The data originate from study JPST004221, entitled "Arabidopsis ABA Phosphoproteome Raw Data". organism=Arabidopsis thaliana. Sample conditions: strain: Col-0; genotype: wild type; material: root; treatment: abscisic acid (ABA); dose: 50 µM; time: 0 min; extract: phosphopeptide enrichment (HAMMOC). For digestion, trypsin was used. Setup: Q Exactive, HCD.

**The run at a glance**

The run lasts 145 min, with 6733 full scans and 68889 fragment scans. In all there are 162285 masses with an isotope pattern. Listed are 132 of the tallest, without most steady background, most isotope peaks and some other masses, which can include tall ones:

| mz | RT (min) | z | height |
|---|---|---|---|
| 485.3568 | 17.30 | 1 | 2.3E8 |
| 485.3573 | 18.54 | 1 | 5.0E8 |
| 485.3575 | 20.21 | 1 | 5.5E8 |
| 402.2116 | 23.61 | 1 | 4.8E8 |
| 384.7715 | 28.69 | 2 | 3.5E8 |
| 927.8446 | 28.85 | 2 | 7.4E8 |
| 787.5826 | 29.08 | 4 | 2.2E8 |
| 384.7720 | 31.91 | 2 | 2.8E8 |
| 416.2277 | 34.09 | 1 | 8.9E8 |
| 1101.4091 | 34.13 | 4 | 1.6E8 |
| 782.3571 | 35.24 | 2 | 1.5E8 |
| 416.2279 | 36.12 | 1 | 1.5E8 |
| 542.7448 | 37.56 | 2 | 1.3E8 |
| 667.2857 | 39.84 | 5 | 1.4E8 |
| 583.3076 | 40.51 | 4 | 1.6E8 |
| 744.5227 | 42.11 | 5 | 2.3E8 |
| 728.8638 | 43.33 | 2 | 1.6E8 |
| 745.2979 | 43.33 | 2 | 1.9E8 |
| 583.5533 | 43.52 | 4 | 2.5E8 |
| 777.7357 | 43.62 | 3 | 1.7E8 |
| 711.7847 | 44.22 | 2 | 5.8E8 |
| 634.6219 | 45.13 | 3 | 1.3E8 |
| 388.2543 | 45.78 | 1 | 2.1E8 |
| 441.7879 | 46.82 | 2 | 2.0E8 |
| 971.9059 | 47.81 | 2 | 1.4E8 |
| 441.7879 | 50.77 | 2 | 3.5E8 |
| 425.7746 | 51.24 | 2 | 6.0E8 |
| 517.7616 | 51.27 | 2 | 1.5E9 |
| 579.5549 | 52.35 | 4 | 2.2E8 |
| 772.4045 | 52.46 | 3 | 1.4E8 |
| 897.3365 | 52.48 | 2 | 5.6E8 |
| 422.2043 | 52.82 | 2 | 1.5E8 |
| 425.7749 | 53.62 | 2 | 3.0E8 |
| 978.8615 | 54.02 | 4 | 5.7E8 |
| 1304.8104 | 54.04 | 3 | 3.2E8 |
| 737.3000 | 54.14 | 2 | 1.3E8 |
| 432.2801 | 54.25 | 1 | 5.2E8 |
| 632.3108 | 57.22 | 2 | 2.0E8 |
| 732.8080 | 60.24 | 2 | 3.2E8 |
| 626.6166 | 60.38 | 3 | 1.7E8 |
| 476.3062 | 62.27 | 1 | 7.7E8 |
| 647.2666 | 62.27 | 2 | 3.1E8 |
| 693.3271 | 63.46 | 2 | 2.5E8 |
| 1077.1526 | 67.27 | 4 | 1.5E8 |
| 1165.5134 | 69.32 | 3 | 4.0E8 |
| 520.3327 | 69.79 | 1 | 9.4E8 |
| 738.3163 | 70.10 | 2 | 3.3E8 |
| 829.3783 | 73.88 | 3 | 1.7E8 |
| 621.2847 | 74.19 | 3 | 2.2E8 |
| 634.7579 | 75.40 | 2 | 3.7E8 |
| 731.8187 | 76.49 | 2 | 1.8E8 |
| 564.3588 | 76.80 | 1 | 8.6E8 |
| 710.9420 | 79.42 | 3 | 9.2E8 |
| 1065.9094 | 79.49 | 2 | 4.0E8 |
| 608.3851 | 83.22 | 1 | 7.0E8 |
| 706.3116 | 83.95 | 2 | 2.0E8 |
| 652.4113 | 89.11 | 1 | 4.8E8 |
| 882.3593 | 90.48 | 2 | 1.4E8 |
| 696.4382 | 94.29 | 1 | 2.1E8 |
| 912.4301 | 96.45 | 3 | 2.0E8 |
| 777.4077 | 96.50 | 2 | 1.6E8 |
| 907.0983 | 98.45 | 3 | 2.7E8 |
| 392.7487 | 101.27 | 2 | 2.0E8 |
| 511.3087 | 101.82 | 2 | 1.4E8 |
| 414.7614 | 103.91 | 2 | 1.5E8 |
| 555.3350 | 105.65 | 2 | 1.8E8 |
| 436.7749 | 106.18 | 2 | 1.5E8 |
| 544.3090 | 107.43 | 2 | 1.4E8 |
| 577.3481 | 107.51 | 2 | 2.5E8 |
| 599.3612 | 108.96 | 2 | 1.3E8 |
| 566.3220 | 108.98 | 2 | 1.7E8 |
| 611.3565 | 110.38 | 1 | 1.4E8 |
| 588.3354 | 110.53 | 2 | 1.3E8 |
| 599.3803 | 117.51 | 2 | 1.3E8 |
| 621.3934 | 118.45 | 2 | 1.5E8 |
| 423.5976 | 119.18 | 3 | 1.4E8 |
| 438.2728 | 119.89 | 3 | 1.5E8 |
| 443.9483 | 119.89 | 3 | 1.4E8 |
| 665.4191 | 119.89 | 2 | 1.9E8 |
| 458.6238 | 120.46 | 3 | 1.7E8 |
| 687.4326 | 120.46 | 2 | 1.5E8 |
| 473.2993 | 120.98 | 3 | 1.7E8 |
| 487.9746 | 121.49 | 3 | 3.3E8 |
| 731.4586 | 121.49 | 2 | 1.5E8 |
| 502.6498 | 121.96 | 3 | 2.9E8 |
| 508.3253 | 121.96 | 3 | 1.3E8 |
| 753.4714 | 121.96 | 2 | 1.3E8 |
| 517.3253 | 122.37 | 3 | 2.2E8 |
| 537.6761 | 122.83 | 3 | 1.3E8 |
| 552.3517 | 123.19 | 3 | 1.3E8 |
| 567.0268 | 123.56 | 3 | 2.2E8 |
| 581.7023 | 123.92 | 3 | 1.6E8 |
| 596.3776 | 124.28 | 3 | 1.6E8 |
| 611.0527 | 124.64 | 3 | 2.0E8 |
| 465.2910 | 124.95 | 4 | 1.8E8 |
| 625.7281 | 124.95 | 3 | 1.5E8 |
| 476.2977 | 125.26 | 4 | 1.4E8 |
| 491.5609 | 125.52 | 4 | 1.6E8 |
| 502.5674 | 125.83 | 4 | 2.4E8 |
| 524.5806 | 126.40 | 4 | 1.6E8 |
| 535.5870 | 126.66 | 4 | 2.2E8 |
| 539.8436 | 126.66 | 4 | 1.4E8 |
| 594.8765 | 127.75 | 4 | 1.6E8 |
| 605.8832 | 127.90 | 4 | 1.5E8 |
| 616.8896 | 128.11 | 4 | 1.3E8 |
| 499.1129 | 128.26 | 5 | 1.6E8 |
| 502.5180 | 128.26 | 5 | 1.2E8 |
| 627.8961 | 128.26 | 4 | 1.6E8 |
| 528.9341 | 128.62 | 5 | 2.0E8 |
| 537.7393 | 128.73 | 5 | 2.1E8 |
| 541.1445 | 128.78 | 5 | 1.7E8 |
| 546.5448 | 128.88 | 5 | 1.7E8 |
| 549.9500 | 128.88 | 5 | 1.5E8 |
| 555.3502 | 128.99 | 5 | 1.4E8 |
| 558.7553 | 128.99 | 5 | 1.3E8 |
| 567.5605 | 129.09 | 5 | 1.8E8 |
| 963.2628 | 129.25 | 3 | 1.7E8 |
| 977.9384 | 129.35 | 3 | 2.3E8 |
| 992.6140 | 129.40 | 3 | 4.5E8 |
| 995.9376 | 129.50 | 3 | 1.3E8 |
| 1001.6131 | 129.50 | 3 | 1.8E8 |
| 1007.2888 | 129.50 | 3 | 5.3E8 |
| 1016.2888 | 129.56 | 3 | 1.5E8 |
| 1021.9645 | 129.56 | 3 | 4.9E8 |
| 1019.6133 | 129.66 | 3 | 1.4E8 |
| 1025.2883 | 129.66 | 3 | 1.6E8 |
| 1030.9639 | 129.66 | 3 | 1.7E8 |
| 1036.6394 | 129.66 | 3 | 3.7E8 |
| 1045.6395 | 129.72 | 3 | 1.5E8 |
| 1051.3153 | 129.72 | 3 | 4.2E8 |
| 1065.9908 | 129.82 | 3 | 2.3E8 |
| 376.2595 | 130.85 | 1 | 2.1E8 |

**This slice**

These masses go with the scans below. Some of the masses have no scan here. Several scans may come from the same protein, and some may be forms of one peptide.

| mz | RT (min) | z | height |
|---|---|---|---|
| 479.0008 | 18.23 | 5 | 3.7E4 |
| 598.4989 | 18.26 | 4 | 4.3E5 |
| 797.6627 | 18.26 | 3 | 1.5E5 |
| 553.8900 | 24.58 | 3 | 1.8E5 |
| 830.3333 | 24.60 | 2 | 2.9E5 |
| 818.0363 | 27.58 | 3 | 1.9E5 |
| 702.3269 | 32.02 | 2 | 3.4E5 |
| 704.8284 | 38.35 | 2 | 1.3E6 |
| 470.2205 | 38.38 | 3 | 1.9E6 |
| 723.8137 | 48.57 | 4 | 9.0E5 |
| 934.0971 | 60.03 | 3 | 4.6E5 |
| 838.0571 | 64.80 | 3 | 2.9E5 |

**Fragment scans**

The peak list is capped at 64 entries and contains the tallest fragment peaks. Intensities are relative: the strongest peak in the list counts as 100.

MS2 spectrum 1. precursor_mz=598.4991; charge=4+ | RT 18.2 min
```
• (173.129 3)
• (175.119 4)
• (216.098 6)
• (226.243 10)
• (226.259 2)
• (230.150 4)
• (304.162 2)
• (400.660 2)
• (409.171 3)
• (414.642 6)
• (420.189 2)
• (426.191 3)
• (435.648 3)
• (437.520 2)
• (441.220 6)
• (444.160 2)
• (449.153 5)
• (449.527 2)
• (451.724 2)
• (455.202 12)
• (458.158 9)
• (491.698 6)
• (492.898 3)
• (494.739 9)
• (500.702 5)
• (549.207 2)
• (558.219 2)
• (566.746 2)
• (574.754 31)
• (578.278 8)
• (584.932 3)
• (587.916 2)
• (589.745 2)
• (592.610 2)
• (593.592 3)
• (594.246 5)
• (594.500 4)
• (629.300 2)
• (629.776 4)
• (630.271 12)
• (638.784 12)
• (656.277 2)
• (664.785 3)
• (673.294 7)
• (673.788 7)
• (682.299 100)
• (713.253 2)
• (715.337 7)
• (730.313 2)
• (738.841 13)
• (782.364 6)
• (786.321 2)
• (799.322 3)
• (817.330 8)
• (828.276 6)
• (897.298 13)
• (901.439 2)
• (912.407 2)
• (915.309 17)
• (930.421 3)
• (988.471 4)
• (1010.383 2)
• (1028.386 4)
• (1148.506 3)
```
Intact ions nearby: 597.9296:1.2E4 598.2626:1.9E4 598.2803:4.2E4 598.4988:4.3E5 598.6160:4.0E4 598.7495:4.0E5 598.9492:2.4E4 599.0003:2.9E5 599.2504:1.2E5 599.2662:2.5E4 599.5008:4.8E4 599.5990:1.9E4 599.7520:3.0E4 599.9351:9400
What each peak is:
175.119 y(1)
216.098 internal SQ
230.150 b(2)
304.162 y(2)
409.171 b(8)-H3PO4++
414.642 b(7)++
426.191 y(10)+++
441.220 y(3)
449.153 b(8)-H2O++
455.202 y(11)+++
458.158 b(8)++
492.898 y(12)+++
494.739 y(8)++
549.207 b(10)-H2O++
558.219 b(10)++
574.754 y(9)++
578.278 y(4)
594.246 parent-NH3++++
594.500 parent-NH3++++ isotope
629.776 y(10)-H2O++
630.271 y(10)-NH3++
638.784 y(10)++
673.294 y(11)-H2O++
673.788 y(11)-NH3++
682.299 y(11)++
713.253 b(6)
715.337 y(5)
738.841 y(12)++
782.364 y(13)++
817.330 b(8)-H3PO4
828.276 b(7)
897.298 b(8)-H2O
901.439 y(7)
915.309 b(8)
930.421 b(9)-H3PO4
988.471 y(8)
1010.383 b(9)-H2O
1028.386 b(9)
1148.506 y(9)
Leading candidate: TKS[+79.9663]SDNDSISQC[+57.0215]SSVHHHER - low; alternatively TKSS[+79.9663]DNDSISQC[+57.0215]SSVHHHER - low
Source protein: non-specific serine/threonine protein kinase (At3g59110, Q0WPA7)

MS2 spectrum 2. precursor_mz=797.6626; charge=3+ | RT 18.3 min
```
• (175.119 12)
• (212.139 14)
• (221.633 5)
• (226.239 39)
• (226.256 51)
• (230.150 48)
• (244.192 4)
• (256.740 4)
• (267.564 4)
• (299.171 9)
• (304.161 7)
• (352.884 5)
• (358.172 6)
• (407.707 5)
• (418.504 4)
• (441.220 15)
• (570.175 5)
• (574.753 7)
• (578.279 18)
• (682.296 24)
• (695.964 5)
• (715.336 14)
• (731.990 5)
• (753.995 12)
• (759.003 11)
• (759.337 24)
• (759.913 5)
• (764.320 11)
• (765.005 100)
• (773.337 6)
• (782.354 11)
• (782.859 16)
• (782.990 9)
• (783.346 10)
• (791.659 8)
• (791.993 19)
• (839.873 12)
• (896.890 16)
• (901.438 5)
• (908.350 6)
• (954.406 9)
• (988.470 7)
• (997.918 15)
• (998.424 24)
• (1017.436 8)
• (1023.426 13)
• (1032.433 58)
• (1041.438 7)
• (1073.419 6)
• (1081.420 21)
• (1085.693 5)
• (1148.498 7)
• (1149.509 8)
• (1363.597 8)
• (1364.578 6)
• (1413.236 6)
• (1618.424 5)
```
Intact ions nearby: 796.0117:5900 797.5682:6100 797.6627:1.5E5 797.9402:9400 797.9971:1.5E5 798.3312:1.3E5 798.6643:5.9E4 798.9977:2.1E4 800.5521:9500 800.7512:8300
What each peak is:
175.119 y(1)
212.139 b(2)-H2O
230.150 b(2)
299.171 b(3)-H3PO4
304.161 y(2)
358.172 y(5)++
407.707 y(6)++
441.220 y(3)
574.753 y(9)++
578.279 y(4)
682.296 y(11)++
715.336 y(5)
765.005 parent-H3PO4+++
782.354 y(13)++
782.859 y(13)++ isotope
791.659 parent-H2O+++
791.993 parent-NH3+++
839.873 y(14)++
896.890 y(15)++
901.438 y(7)
954.406 y(16)++
988.470 y(8)
997.918 y(17)++
998.424 y(17)++ isotope
1032.433 y(18)-H3PO4++
1081.420 y(18)++
1148.498 y(9)
1149.509 y(9) isotope
1363.597 y(11)
Leading candidate: TKS[+79.9663]SDNDSISQC[+57.0215]SSVHHHER - high; alternatively TKSS[+79.9663]DNDSISQC[+57.0215]SSVHHHER - very low
Source protein: non-specific serine/threonine protein kinase (At3g59110, Q0WPA7)

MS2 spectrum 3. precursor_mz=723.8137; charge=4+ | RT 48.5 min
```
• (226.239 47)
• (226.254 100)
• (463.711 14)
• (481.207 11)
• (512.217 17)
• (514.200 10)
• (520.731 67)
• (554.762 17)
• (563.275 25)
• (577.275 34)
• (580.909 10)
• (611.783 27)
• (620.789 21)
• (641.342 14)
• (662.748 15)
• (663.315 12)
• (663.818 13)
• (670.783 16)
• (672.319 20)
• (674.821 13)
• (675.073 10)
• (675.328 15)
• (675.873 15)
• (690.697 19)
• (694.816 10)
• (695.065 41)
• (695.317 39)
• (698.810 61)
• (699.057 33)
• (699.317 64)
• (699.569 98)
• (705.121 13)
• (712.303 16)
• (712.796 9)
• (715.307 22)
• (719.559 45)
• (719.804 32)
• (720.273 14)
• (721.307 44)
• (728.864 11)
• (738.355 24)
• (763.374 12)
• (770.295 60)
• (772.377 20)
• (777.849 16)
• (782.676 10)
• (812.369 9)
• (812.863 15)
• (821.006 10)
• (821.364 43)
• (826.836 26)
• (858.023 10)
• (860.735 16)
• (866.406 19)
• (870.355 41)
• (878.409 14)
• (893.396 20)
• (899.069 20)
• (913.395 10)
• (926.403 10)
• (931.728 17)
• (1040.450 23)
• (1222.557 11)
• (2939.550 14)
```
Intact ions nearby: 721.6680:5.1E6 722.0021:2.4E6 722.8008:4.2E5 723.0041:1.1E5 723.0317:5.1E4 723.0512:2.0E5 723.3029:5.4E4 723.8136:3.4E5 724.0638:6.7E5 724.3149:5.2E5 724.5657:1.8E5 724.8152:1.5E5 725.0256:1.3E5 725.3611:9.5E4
What each peak is:
463.711 b(8)++
512.217 b(9)-NH3++
520.731 b(9)++
577.275 b(10)++
611.783 b(11)-H2O++
620.789 b(11)++
662.748 y(11)++
670.783 y(12)-H3PO4++
699.317 parent-H3PO4++++
699.569 parent-H3PO4++++ isotope
719.559 parent-NH3++++
719.804 parent-NH3++++ isotope
721.307 y(13)-H3PO4++
770.295 y(13)++
777.849 y(14)-H3PO4++
821.006 y(21)+++
821.364 y(15)-H3PO4++
826.836 y(14)++
870.355 y(15)++
926.403 b(8)
931.728 y(24)+++
1040.450 b(9)
1222.557 b(11)-H2O
Leading candidate: VGFQNHNENLSITNADKS[+79.9663]SDRNS[+79.9663]GK - low; alternatively VGFQNHNENLSITNADKSS[+79.9663]DRNS[+79.9663]GK - very low; alternatively VGFQNHNENLSITNADKS[+79.9663]S[+79.9663]DRNSGK - very low
Source protein: non-specific serine/threonine protein kinase (At3g59110, Q0WPA7)

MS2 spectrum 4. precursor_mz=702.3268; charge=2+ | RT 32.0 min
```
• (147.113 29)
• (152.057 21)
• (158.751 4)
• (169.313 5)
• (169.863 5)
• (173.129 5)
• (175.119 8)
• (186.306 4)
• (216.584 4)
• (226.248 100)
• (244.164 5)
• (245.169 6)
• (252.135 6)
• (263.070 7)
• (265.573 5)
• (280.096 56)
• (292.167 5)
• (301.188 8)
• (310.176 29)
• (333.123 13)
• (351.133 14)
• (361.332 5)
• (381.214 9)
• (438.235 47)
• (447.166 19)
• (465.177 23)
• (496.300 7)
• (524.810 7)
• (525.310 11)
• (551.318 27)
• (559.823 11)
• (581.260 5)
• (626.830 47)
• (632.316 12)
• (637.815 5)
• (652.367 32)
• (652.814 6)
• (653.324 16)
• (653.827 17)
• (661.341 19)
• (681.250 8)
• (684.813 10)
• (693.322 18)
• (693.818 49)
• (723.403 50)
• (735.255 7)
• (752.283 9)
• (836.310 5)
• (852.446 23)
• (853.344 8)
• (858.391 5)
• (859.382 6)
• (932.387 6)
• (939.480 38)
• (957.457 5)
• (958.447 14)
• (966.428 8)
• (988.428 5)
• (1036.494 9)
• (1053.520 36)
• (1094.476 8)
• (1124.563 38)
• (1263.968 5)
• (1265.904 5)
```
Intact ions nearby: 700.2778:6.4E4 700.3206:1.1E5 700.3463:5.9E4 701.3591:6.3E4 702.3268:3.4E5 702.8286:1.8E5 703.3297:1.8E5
What each peak is:
147.113 y(1)
263.070 b(2)-NH3
280.096 b(2)
292.167 y(2)-H2O
310.176 y(2)
333.123 b(3)-H2O
351.133 b(3)
381.214 y(3)
438.235 y(4)
447.166 b(4)-H2O
465.177 b(4)
551.318 y(5)
626.830 y(12)++
652.367 y(6)
681.250 b(6)
693.322 parent-H2O++
693.818 parent-NH3++
723.403 y(7)
735.255 b(7)-NH3
752.283 b(7)
836.310 b(8)-NH3
852.446 y(8)
939.480 y(9)
966.428 b(9)
1036.494 y(10)-NH3
1053.520 y(10)
1094.476 b(11)
1124.563 y(11)
Leading candidate: C[+47.9847]KANSEATLGAYK - high
Source protein: Fructose-bisphosphate aldolase 6, cytosolic (FBA6, Q9SJQ9)

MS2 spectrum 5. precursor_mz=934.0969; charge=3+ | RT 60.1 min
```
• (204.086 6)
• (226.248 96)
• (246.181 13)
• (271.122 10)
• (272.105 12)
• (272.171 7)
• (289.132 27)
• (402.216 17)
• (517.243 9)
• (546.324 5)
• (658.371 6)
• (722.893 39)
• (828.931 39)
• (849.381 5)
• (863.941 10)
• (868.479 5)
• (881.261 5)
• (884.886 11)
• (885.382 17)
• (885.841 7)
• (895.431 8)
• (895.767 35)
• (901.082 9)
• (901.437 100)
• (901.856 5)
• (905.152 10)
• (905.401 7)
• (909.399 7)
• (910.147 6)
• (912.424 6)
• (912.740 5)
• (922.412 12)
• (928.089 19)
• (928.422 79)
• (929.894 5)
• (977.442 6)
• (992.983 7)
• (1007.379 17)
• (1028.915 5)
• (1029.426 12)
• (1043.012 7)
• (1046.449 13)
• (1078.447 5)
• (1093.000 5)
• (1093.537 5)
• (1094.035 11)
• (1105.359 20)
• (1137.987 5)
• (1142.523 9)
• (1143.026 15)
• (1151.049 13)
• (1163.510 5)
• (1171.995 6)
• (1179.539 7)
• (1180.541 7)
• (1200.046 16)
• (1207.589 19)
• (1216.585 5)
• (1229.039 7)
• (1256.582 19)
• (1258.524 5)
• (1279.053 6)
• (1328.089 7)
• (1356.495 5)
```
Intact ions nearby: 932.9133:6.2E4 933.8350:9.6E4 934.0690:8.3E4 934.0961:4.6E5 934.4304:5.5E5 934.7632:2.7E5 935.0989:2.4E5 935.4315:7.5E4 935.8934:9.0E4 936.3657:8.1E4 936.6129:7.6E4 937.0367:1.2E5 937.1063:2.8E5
What each peak is:
246.181 y(2)
271.122 b(2)-H2O
272.105 b(2)-NH3
289.132 b(2)
402.216 b(3)
517.243 b(4)
546.324 y(5)
658.371 y(12)++
722.893 y(13)++
828.931 y(15)++
885.841 b(14)++
901.437 parent-H3PO4+++
912.424 y(16)++
928.089 parent-H2O+++
928.422 parent-NH3+++
1028.915 b(17)++
1043.012 y(19)-H3PO4++
1046.449 b(9)-H3PO4
1078.447 b(18)++
1093.537 y(20)-H3PO4++
1094.035 y(20)-H3PO4++ isotope
1142.523 y(20)++
1143.026 y(20)++ isotope
1151.049 y(21)-H3PO4++
1179.539 b(21)-H3PO4++
1200.046 y(21)++
1207.589 y(22)-H3PO4++
1256.582 y(22)++
1258.524 b(11)-H3PO4
1356.495 b(11)
Leading candidate: C[+57.0215]KLDTTEES[+79.9663]PDERENTAVVSNVVK - high
Source protein: Coilin (COIL, Q8RWK8)

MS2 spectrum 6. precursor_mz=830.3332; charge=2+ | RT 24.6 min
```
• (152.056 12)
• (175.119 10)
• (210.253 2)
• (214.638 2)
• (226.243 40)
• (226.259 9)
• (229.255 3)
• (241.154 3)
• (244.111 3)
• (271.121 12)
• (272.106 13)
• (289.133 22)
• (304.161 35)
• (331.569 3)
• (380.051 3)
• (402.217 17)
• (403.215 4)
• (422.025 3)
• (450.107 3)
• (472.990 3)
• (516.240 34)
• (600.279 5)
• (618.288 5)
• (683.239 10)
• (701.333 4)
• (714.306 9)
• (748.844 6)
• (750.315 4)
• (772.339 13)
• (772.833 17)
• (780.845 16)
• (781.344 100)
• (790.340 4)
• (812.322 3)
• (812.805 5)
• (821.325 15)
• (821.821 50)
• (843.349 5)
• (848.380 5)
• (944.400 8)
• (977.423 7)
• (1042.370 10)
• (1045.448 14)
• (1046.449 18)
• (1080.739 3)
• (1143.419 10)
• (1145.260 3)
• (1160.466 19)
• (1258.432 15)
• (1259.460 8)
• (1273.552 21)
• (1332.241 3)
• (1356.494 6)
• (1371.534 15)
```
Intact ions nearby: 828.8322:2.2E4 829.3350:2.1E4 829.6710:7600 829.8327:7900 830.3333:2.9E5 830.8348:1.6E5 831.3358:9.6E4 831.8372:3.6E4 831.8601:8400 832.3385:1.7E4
Compared with scan 5, this peptide measures about 1140.62 Da lighter. The peaks in common include scan 5's b(2), b(3) and b(11).
What each peak is:
175.119 y(1)
271.121 b(2)-H2O
272.106 b(2)-NH3
289.133 b(2)
304.161 y(2)
402.217 b(3)
516.240 y(4)
600.279 b(5)-H2O
618.288 b(5)
683.239 y(5)
701.333 b(6)-H2O
714.306 y(6)-H3PO4
750.315 y(12)++
781.344 parent-H3PO4++
821.325 parent-H2O++
821.821 parent-NH3++
843.349 y(7)-H3PO4
848.380 b(7)
944.400 y(8)-H3PO4
977.423 b(8)
1042.370 y(8)
1045.448 y(9)-H3PO4
1046.449 b(9)-H3PO4
1143.419 y(9)
1160.466 y(10)-H3PO4
1273.552 y(11)-H3PO4
1356.494 b(11)
1371.534 y(11)
Leading candidate: C[+57.0215]KLDTTEES[+79.9663]PDER - very high
Source protein: Coilin (COIL, Q8RWK8)

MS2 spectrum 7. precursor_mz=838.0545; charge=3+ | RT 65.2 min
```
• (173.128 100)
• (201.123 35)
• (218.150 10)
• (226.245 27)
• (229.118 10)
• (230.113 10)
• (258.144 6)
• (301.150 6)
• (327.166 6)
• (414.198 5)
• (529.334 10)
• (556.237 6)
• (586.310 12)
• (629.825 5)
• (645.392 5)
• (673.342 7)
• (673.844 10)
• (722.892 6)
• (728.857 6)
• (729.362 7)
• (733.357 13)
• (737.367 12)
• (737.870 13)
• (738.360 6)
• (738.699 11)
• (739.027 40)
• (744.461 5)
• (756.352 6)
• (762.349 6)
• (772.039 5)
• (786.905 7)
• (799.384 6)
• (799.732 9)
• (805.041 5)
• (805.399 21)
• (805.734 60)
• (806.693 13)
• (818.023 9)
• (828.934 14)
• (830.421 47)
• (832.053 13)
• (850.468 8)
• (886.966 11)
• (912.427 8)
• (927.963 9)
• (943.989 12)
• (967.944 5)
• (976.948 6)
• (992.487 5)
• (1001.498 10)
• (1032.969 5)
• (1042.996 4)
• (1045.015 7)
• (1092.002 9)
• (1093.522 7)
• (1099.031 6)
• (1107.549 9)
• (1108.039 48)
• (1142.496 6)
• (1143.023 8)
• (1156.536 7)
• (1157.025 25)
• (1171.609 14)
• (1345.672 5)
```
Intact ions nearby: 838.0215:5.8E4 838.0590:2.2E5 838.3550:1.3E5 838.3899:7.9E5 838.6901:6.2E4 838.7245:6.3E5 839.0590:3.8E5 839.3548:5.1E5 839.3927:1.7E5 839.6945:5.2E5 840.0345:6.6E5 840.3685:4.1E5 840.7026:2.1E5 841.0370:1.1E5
Against scan 5, the neutral mass is about 288.13 Da lighter. Shared peaks include that scan's y(13)++, y(15)++ and y(16)++. Shifted by that mass: scan 5's b(4) to 229.118 (b(2) here).
What each peak is:
173.128 y(3)++
201.123 a(2)
229.118 b(2)
301.150 internal VSN
645.392 y(6)
722.892 y(13)++
744.461 y(7)
805.399 parent-H3PO4+++
828.934 y(15)++
832.053 parent-H2O+++
912.427 y(16)++
927.963 y(17)-H3PO4++
967.944 y(17)-H2O++
976.948 y(17)++
992.487 y(18)-H3PO4++
1032.969 y(18)-NH3++
1092.002 y(19)++
1093.522 y(20)-H3PO4++
Leading candidate: LDTTEES[+79.9663]PDERENTAVVSNVVK - high
Source protein: Coilin (COIL, Q8RWK8)

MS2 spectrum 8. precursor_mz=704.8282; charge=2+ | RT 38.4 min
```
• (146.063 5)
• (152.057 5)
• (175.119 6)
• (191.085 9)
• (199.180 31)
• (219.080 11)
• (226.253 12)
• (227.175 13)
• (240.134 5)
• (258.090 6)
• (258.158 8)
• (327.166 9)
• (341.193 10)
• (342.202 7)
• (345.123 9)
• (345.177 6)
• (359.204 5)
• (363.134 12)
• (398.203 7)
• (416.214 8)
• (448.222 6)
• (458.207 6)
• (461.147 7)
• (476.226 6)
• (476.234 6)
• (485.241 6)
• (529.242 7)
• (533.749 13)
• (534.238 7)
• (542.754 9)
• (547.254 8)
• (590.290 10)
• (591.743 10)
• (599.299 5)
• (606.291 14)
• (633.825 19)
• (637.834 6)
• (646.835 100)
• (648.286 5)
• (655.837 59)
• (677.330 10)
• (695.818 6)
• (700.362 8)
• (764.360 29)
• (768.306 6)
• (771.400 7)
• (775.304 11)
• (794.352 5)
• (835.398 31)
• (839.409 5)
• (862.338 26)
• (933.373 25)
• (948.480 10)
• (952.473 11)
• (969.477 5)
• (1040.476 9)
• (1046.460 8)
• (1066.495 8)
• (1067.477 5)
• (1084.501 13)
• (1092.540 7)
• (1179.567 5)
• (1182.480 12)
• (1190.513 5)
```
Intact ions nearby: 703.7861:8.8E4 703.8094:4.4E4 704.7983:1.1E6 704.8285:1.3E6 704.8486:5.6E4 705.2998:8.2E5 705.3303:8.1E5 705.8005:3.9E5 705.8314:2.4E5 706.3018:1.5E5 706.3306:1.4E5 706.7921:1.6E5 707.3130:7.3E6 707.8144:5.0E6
What each peak is:
175.119 y(1)
199.180 a(2)
227.175 b(2)
258.158 y(2)-H3PO4
342.202 b(3)
359.204 y(3)-H3PO4
485.241 y(9)-H3PO4++
542.754 y(10)-H3PO4++
591.743 y(10)++
599.299 y(11)-H3PO4++
648.286 y(11)++
655.837 parent-H3PO4++
695.818 parent-H2O++
794.352 y(6)
952.473 b(9)
969.477 y(9)-H3PO4
1084.501 y(10)-H3PO4
1182.480 y(10)
Leading candidate: LLDSGESHITT[+79.9663]R - moderate; alternatively LLDSGESHIT[+79.9663]TR - very low
Source protein: non-specific serine/threonine protein kinase (At3g59110, Q0WPA7)

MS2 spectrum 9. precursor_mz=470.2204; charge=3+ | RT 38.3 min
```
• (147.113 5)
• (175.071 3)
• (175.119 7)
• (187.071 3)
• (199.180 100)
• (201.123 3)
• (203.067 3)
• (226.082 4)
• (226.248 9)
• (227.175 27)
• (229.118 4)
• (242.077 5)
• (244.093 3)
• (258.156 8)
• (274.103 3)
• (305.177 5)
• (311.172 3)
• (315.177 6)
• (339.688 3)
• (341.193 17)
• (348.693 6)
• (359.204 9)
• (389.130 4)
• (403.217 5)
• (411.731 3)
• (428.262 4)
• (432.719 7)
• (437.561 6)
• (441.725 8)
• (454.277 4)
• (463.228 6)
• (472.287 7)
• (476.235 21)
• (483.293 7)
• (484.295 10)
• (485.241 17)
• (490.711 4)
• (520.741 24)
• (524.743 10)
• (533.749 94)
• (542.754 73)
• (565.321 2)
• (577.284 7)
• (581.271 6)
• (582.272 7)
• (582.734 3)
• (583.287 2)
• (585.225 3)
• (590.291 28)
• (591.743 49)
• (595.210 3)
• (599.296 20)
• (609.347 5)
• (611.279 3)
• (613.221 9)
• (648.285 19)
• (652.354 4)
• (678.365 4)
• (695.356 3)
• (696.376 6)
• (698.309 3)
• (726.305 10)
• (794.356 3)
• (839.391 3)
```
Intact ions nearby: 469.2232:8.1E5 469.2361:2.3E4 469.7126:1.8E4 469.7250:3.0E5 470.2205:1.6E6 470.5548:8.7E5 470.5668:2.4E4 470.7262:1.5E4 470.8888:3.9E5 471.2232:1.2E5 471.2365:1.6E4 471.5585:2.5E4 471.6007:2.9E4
What each peak is:
175.071 internal DS-CO
175.119 y(1)
187.071 internal GE
199.180 a(2)
201.123 internal LD-CO
203.067 internal DS
227.175 b(2)
229.118 internal LD
258.156 y(2)-H3PO4
274.103 internal SGE
305.177 y(5)-H3PO4++
348.693 y(6)-H3PO4++
359.204 y(3)-H3PO4
389.130 internal DSGE
437.561 parent-H3PO4+++
441.725 y(8)-H3PO4++
472.287 y(4)-H3PO4
485.241 y(9)-H3PO4++
490.711 y(8)++
542.754 y(10)-H3PO4++
582.734 y(10)-H2O++
591.743 y(10)++
599.296 y(11)-H3PO4++
609.347 y(5)-H3PO4
648.285 y(11)++
696.376 y(6)-H3PO4
794.356 y(6)
839.391 b(8)
Leading candidate: LLDSGESHITT[+79.9663]R - moderate; alternatively LLDSGESHIT[+79.9663]TR - very low
Source protein: non-specific serine/threonine protein kinase (At3g59110, Q0WPA7)

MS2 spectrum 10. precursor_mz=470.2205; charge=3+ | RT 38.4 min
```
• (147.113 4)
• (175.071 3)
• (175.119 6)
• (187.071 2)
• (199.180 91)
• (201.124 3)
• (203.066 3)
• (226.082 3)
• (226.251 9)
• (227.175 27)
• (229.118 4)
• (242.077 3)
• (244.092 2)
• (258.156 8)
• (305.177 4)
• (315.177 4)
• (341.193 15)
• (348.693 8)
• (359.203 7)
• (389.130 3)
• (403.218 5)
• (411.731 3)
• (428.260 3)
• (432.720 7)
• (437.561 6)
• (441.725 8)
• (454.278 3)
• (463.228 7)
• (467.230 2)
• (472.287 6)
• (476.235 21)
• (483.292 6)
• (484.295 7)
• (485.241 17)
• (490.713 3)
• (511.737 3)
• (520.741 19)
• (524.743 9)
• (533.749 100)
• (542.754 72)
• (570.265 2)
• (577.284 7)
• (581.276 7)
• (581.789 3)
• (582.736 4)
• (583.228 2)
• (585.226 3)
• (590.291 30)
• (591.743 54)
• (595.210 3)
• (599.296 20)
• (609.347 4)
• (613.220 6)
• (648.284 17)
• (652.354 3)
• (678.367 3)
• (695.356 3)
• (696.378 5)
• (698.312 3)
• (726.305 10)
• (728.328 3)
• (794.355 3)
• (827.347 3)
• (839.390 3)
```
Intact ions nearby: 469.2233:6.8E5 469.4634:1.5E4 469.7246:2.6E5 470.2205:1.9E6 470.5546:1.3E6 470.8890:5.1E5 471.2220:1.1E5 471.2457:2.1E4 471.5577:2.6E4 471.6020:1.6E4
What each peak is:
175.071 internal DS-CO
175.119 y(1)
187.071 internal GE
199.180 a(2)
201.124 internal LD-CO
203.066 internal DS
227.175 b(2)
229.118 internal LD
258.156 y(2)-H3PO4
305.177 y(5)-H3PO4++
348.693 y(6)-H3PO4++
359.203 y(3)-H3PO4
389.130 internal DSGE
437.561 parent-H3PO4+++
441.725 y(8)-H3PO4++
472.287 y(4)-H3PO4
485.241 y(9)-H3PO4++
490.713 y(8)++
542.754 y(10)-H3PO4++
570.265 y(4)
582.736 y(10)-H2O++
583.228 y(10)-NH3++
591.743 y(10)++
599.296 y(11)-H3PO4++
609.347 y(5)-H3PO4
648.284 y(11)++
696.378 y(6)-H3PO4
794.355 y(6)
839.390 b(8)
Leading candidate: LLDSGESHITT[+79.9663]R - high; alternatively LLDSGESHIT[+79.9663]TR - very low
Source protein: non-specific serine/threonine protein kinase (At3g59110, Q0WPA7)

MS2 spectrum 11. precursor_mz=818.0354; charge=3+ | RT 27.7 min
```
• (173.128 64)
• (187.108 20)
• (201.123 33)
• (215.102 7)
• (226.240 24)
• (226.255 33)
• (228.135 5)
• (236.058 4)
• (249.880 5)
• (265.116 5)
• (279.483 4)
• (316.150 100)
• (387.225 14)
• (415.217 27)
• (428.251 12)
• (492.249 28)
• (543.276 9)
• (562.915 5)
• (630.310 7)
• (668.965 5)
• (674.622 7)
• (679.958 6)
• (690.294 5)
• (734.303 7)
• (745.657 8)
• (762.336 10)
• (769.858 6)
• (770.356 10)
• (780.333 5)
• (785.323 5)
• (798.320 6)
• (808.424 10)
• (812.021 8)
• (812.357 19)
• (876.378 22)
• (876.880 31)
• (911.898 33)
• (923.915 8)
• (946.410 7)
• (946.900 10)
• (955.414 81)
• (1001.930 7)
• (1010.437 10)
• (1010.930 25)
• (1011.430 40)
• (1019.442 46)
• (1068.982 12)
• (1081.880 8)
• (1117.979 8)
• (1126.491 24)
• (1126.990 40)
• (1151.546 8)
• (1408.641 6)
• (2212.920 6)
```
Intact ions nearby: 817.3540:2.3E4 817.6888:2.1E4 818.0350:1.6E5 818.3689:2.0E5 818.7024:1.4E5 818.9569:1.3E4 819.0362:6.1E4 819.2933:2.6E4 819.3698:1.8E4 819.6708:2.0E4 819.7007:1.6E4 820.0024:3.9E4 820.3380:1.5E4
What each peak is:
173.128 a(2)
187.108 internal DV-CO
201.123 b(2)
215.102 internal DV
228.135 internal VQ
316.150 b(3)
387.225 a(4)
415.217 b(4)
428.251 y(4)-CH4SO
492.249 y(4)
543.276 b(5)
630.310 b(6)
762.336 y(13)++
808.424 y(7)
812.357 parent-NH3+++
876.378 y(15)++
876.880 y(15)++ isotope
911.898 y(16)++
946.410 y(17)-H2O++
946.900 y(17)-NH3++
955.414 y(17)++
1010.437 y(18)-H2O++
1010.930 y(18)-NH3++
1011.430 y(18)-NH3++ isotope
1019.442 y(18)++
1068.982 y(19)++
1117.979 y(20)-NH3++
1126.491 y(20)++
1126.990 y(20)++ isotope
1151.546 y(10)
1408.641 y(12)
Leading candidate: SLDVQSANNDEQNNDSTKPM[+15.9949]TK - very high
Source protein: Coilin (COIL, Q8RWK8)

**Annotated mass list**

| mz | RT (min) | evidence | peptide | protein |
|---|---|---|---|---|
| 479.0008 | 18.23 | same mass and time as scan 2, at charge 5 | TKS[+79.9663]SDNDSISQC[+57.0215]SSVHHHER (site uncertain) | non-specific serine/threonine protein kinase (Q0WPA7) |
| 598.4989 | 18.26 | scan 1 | TKS[+79.9663]SDNDSISQC[+57.0215]SSVHHHER (site uncertain) | non-specific serine/threonine protein kinase (Q0WPA7) |
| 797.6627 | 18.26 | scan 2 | TKS[+79.9663]SDNDSISQC[+57.0215]SSVHHHER (site uncertain) | non-specific serine/threonine protein kinase (Q0WPA7) |
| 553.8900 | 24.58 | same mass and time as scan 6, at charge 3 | C[+57.0215]KLDTTEES[+79.9663]PDER | COIL |
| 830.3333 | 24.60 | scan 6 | C[+57.0215]KLDTTEES[+79.9663]PDER | COIL |
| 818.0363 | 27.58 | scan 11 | SLDVQSANNDEQNNDSTKPM[+15.9949]TK | COIL |
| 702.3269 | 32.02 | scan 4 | C[+47.9847]KANSEATLGAYK | FBA6 |
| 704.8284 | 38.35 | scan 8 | LLDSGESHITT[+79.9663]R (site uncertain) | non-specific serine/threonine protein kinase (Q0WPA7) |
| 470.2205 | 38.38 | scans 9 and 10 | LLDSGESHITT[+79.9663]R (site uncertain) | non-specific serine/threonine protein kinase (Q0WPA7) |
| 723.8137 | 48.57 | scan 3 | VGFQNHNENLSITNADKS[+79.9663]SDRNS[+79.9663]GK (site uncertain) | non-specific serine/threonine protein kinase (Q0WPA7) |
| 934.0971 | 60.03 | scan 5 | C[+57.0215]KLDTTEES[+79.9663]PDERENTAVVSNVVK | COIL |
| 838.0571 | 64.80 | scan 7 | LDTTEES[+79.9663]PDERENTAVVSNVVK | COIL |

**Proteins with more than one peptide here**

- Scans 1, 2, 3, 8, 9 and 10: 3 peptides of non-specific serine/threonine protein kinase (At3g59110, Q0WPA7). These scans cover residues 80-104, 112-131 and 340-351 of its 512 residues.
- Scans 5, 6, 7 and 11: 4 peptides of Coilin (COIL, Q8RWK8). These scans cover residues 179-202 and 209-230 of its 608 residues.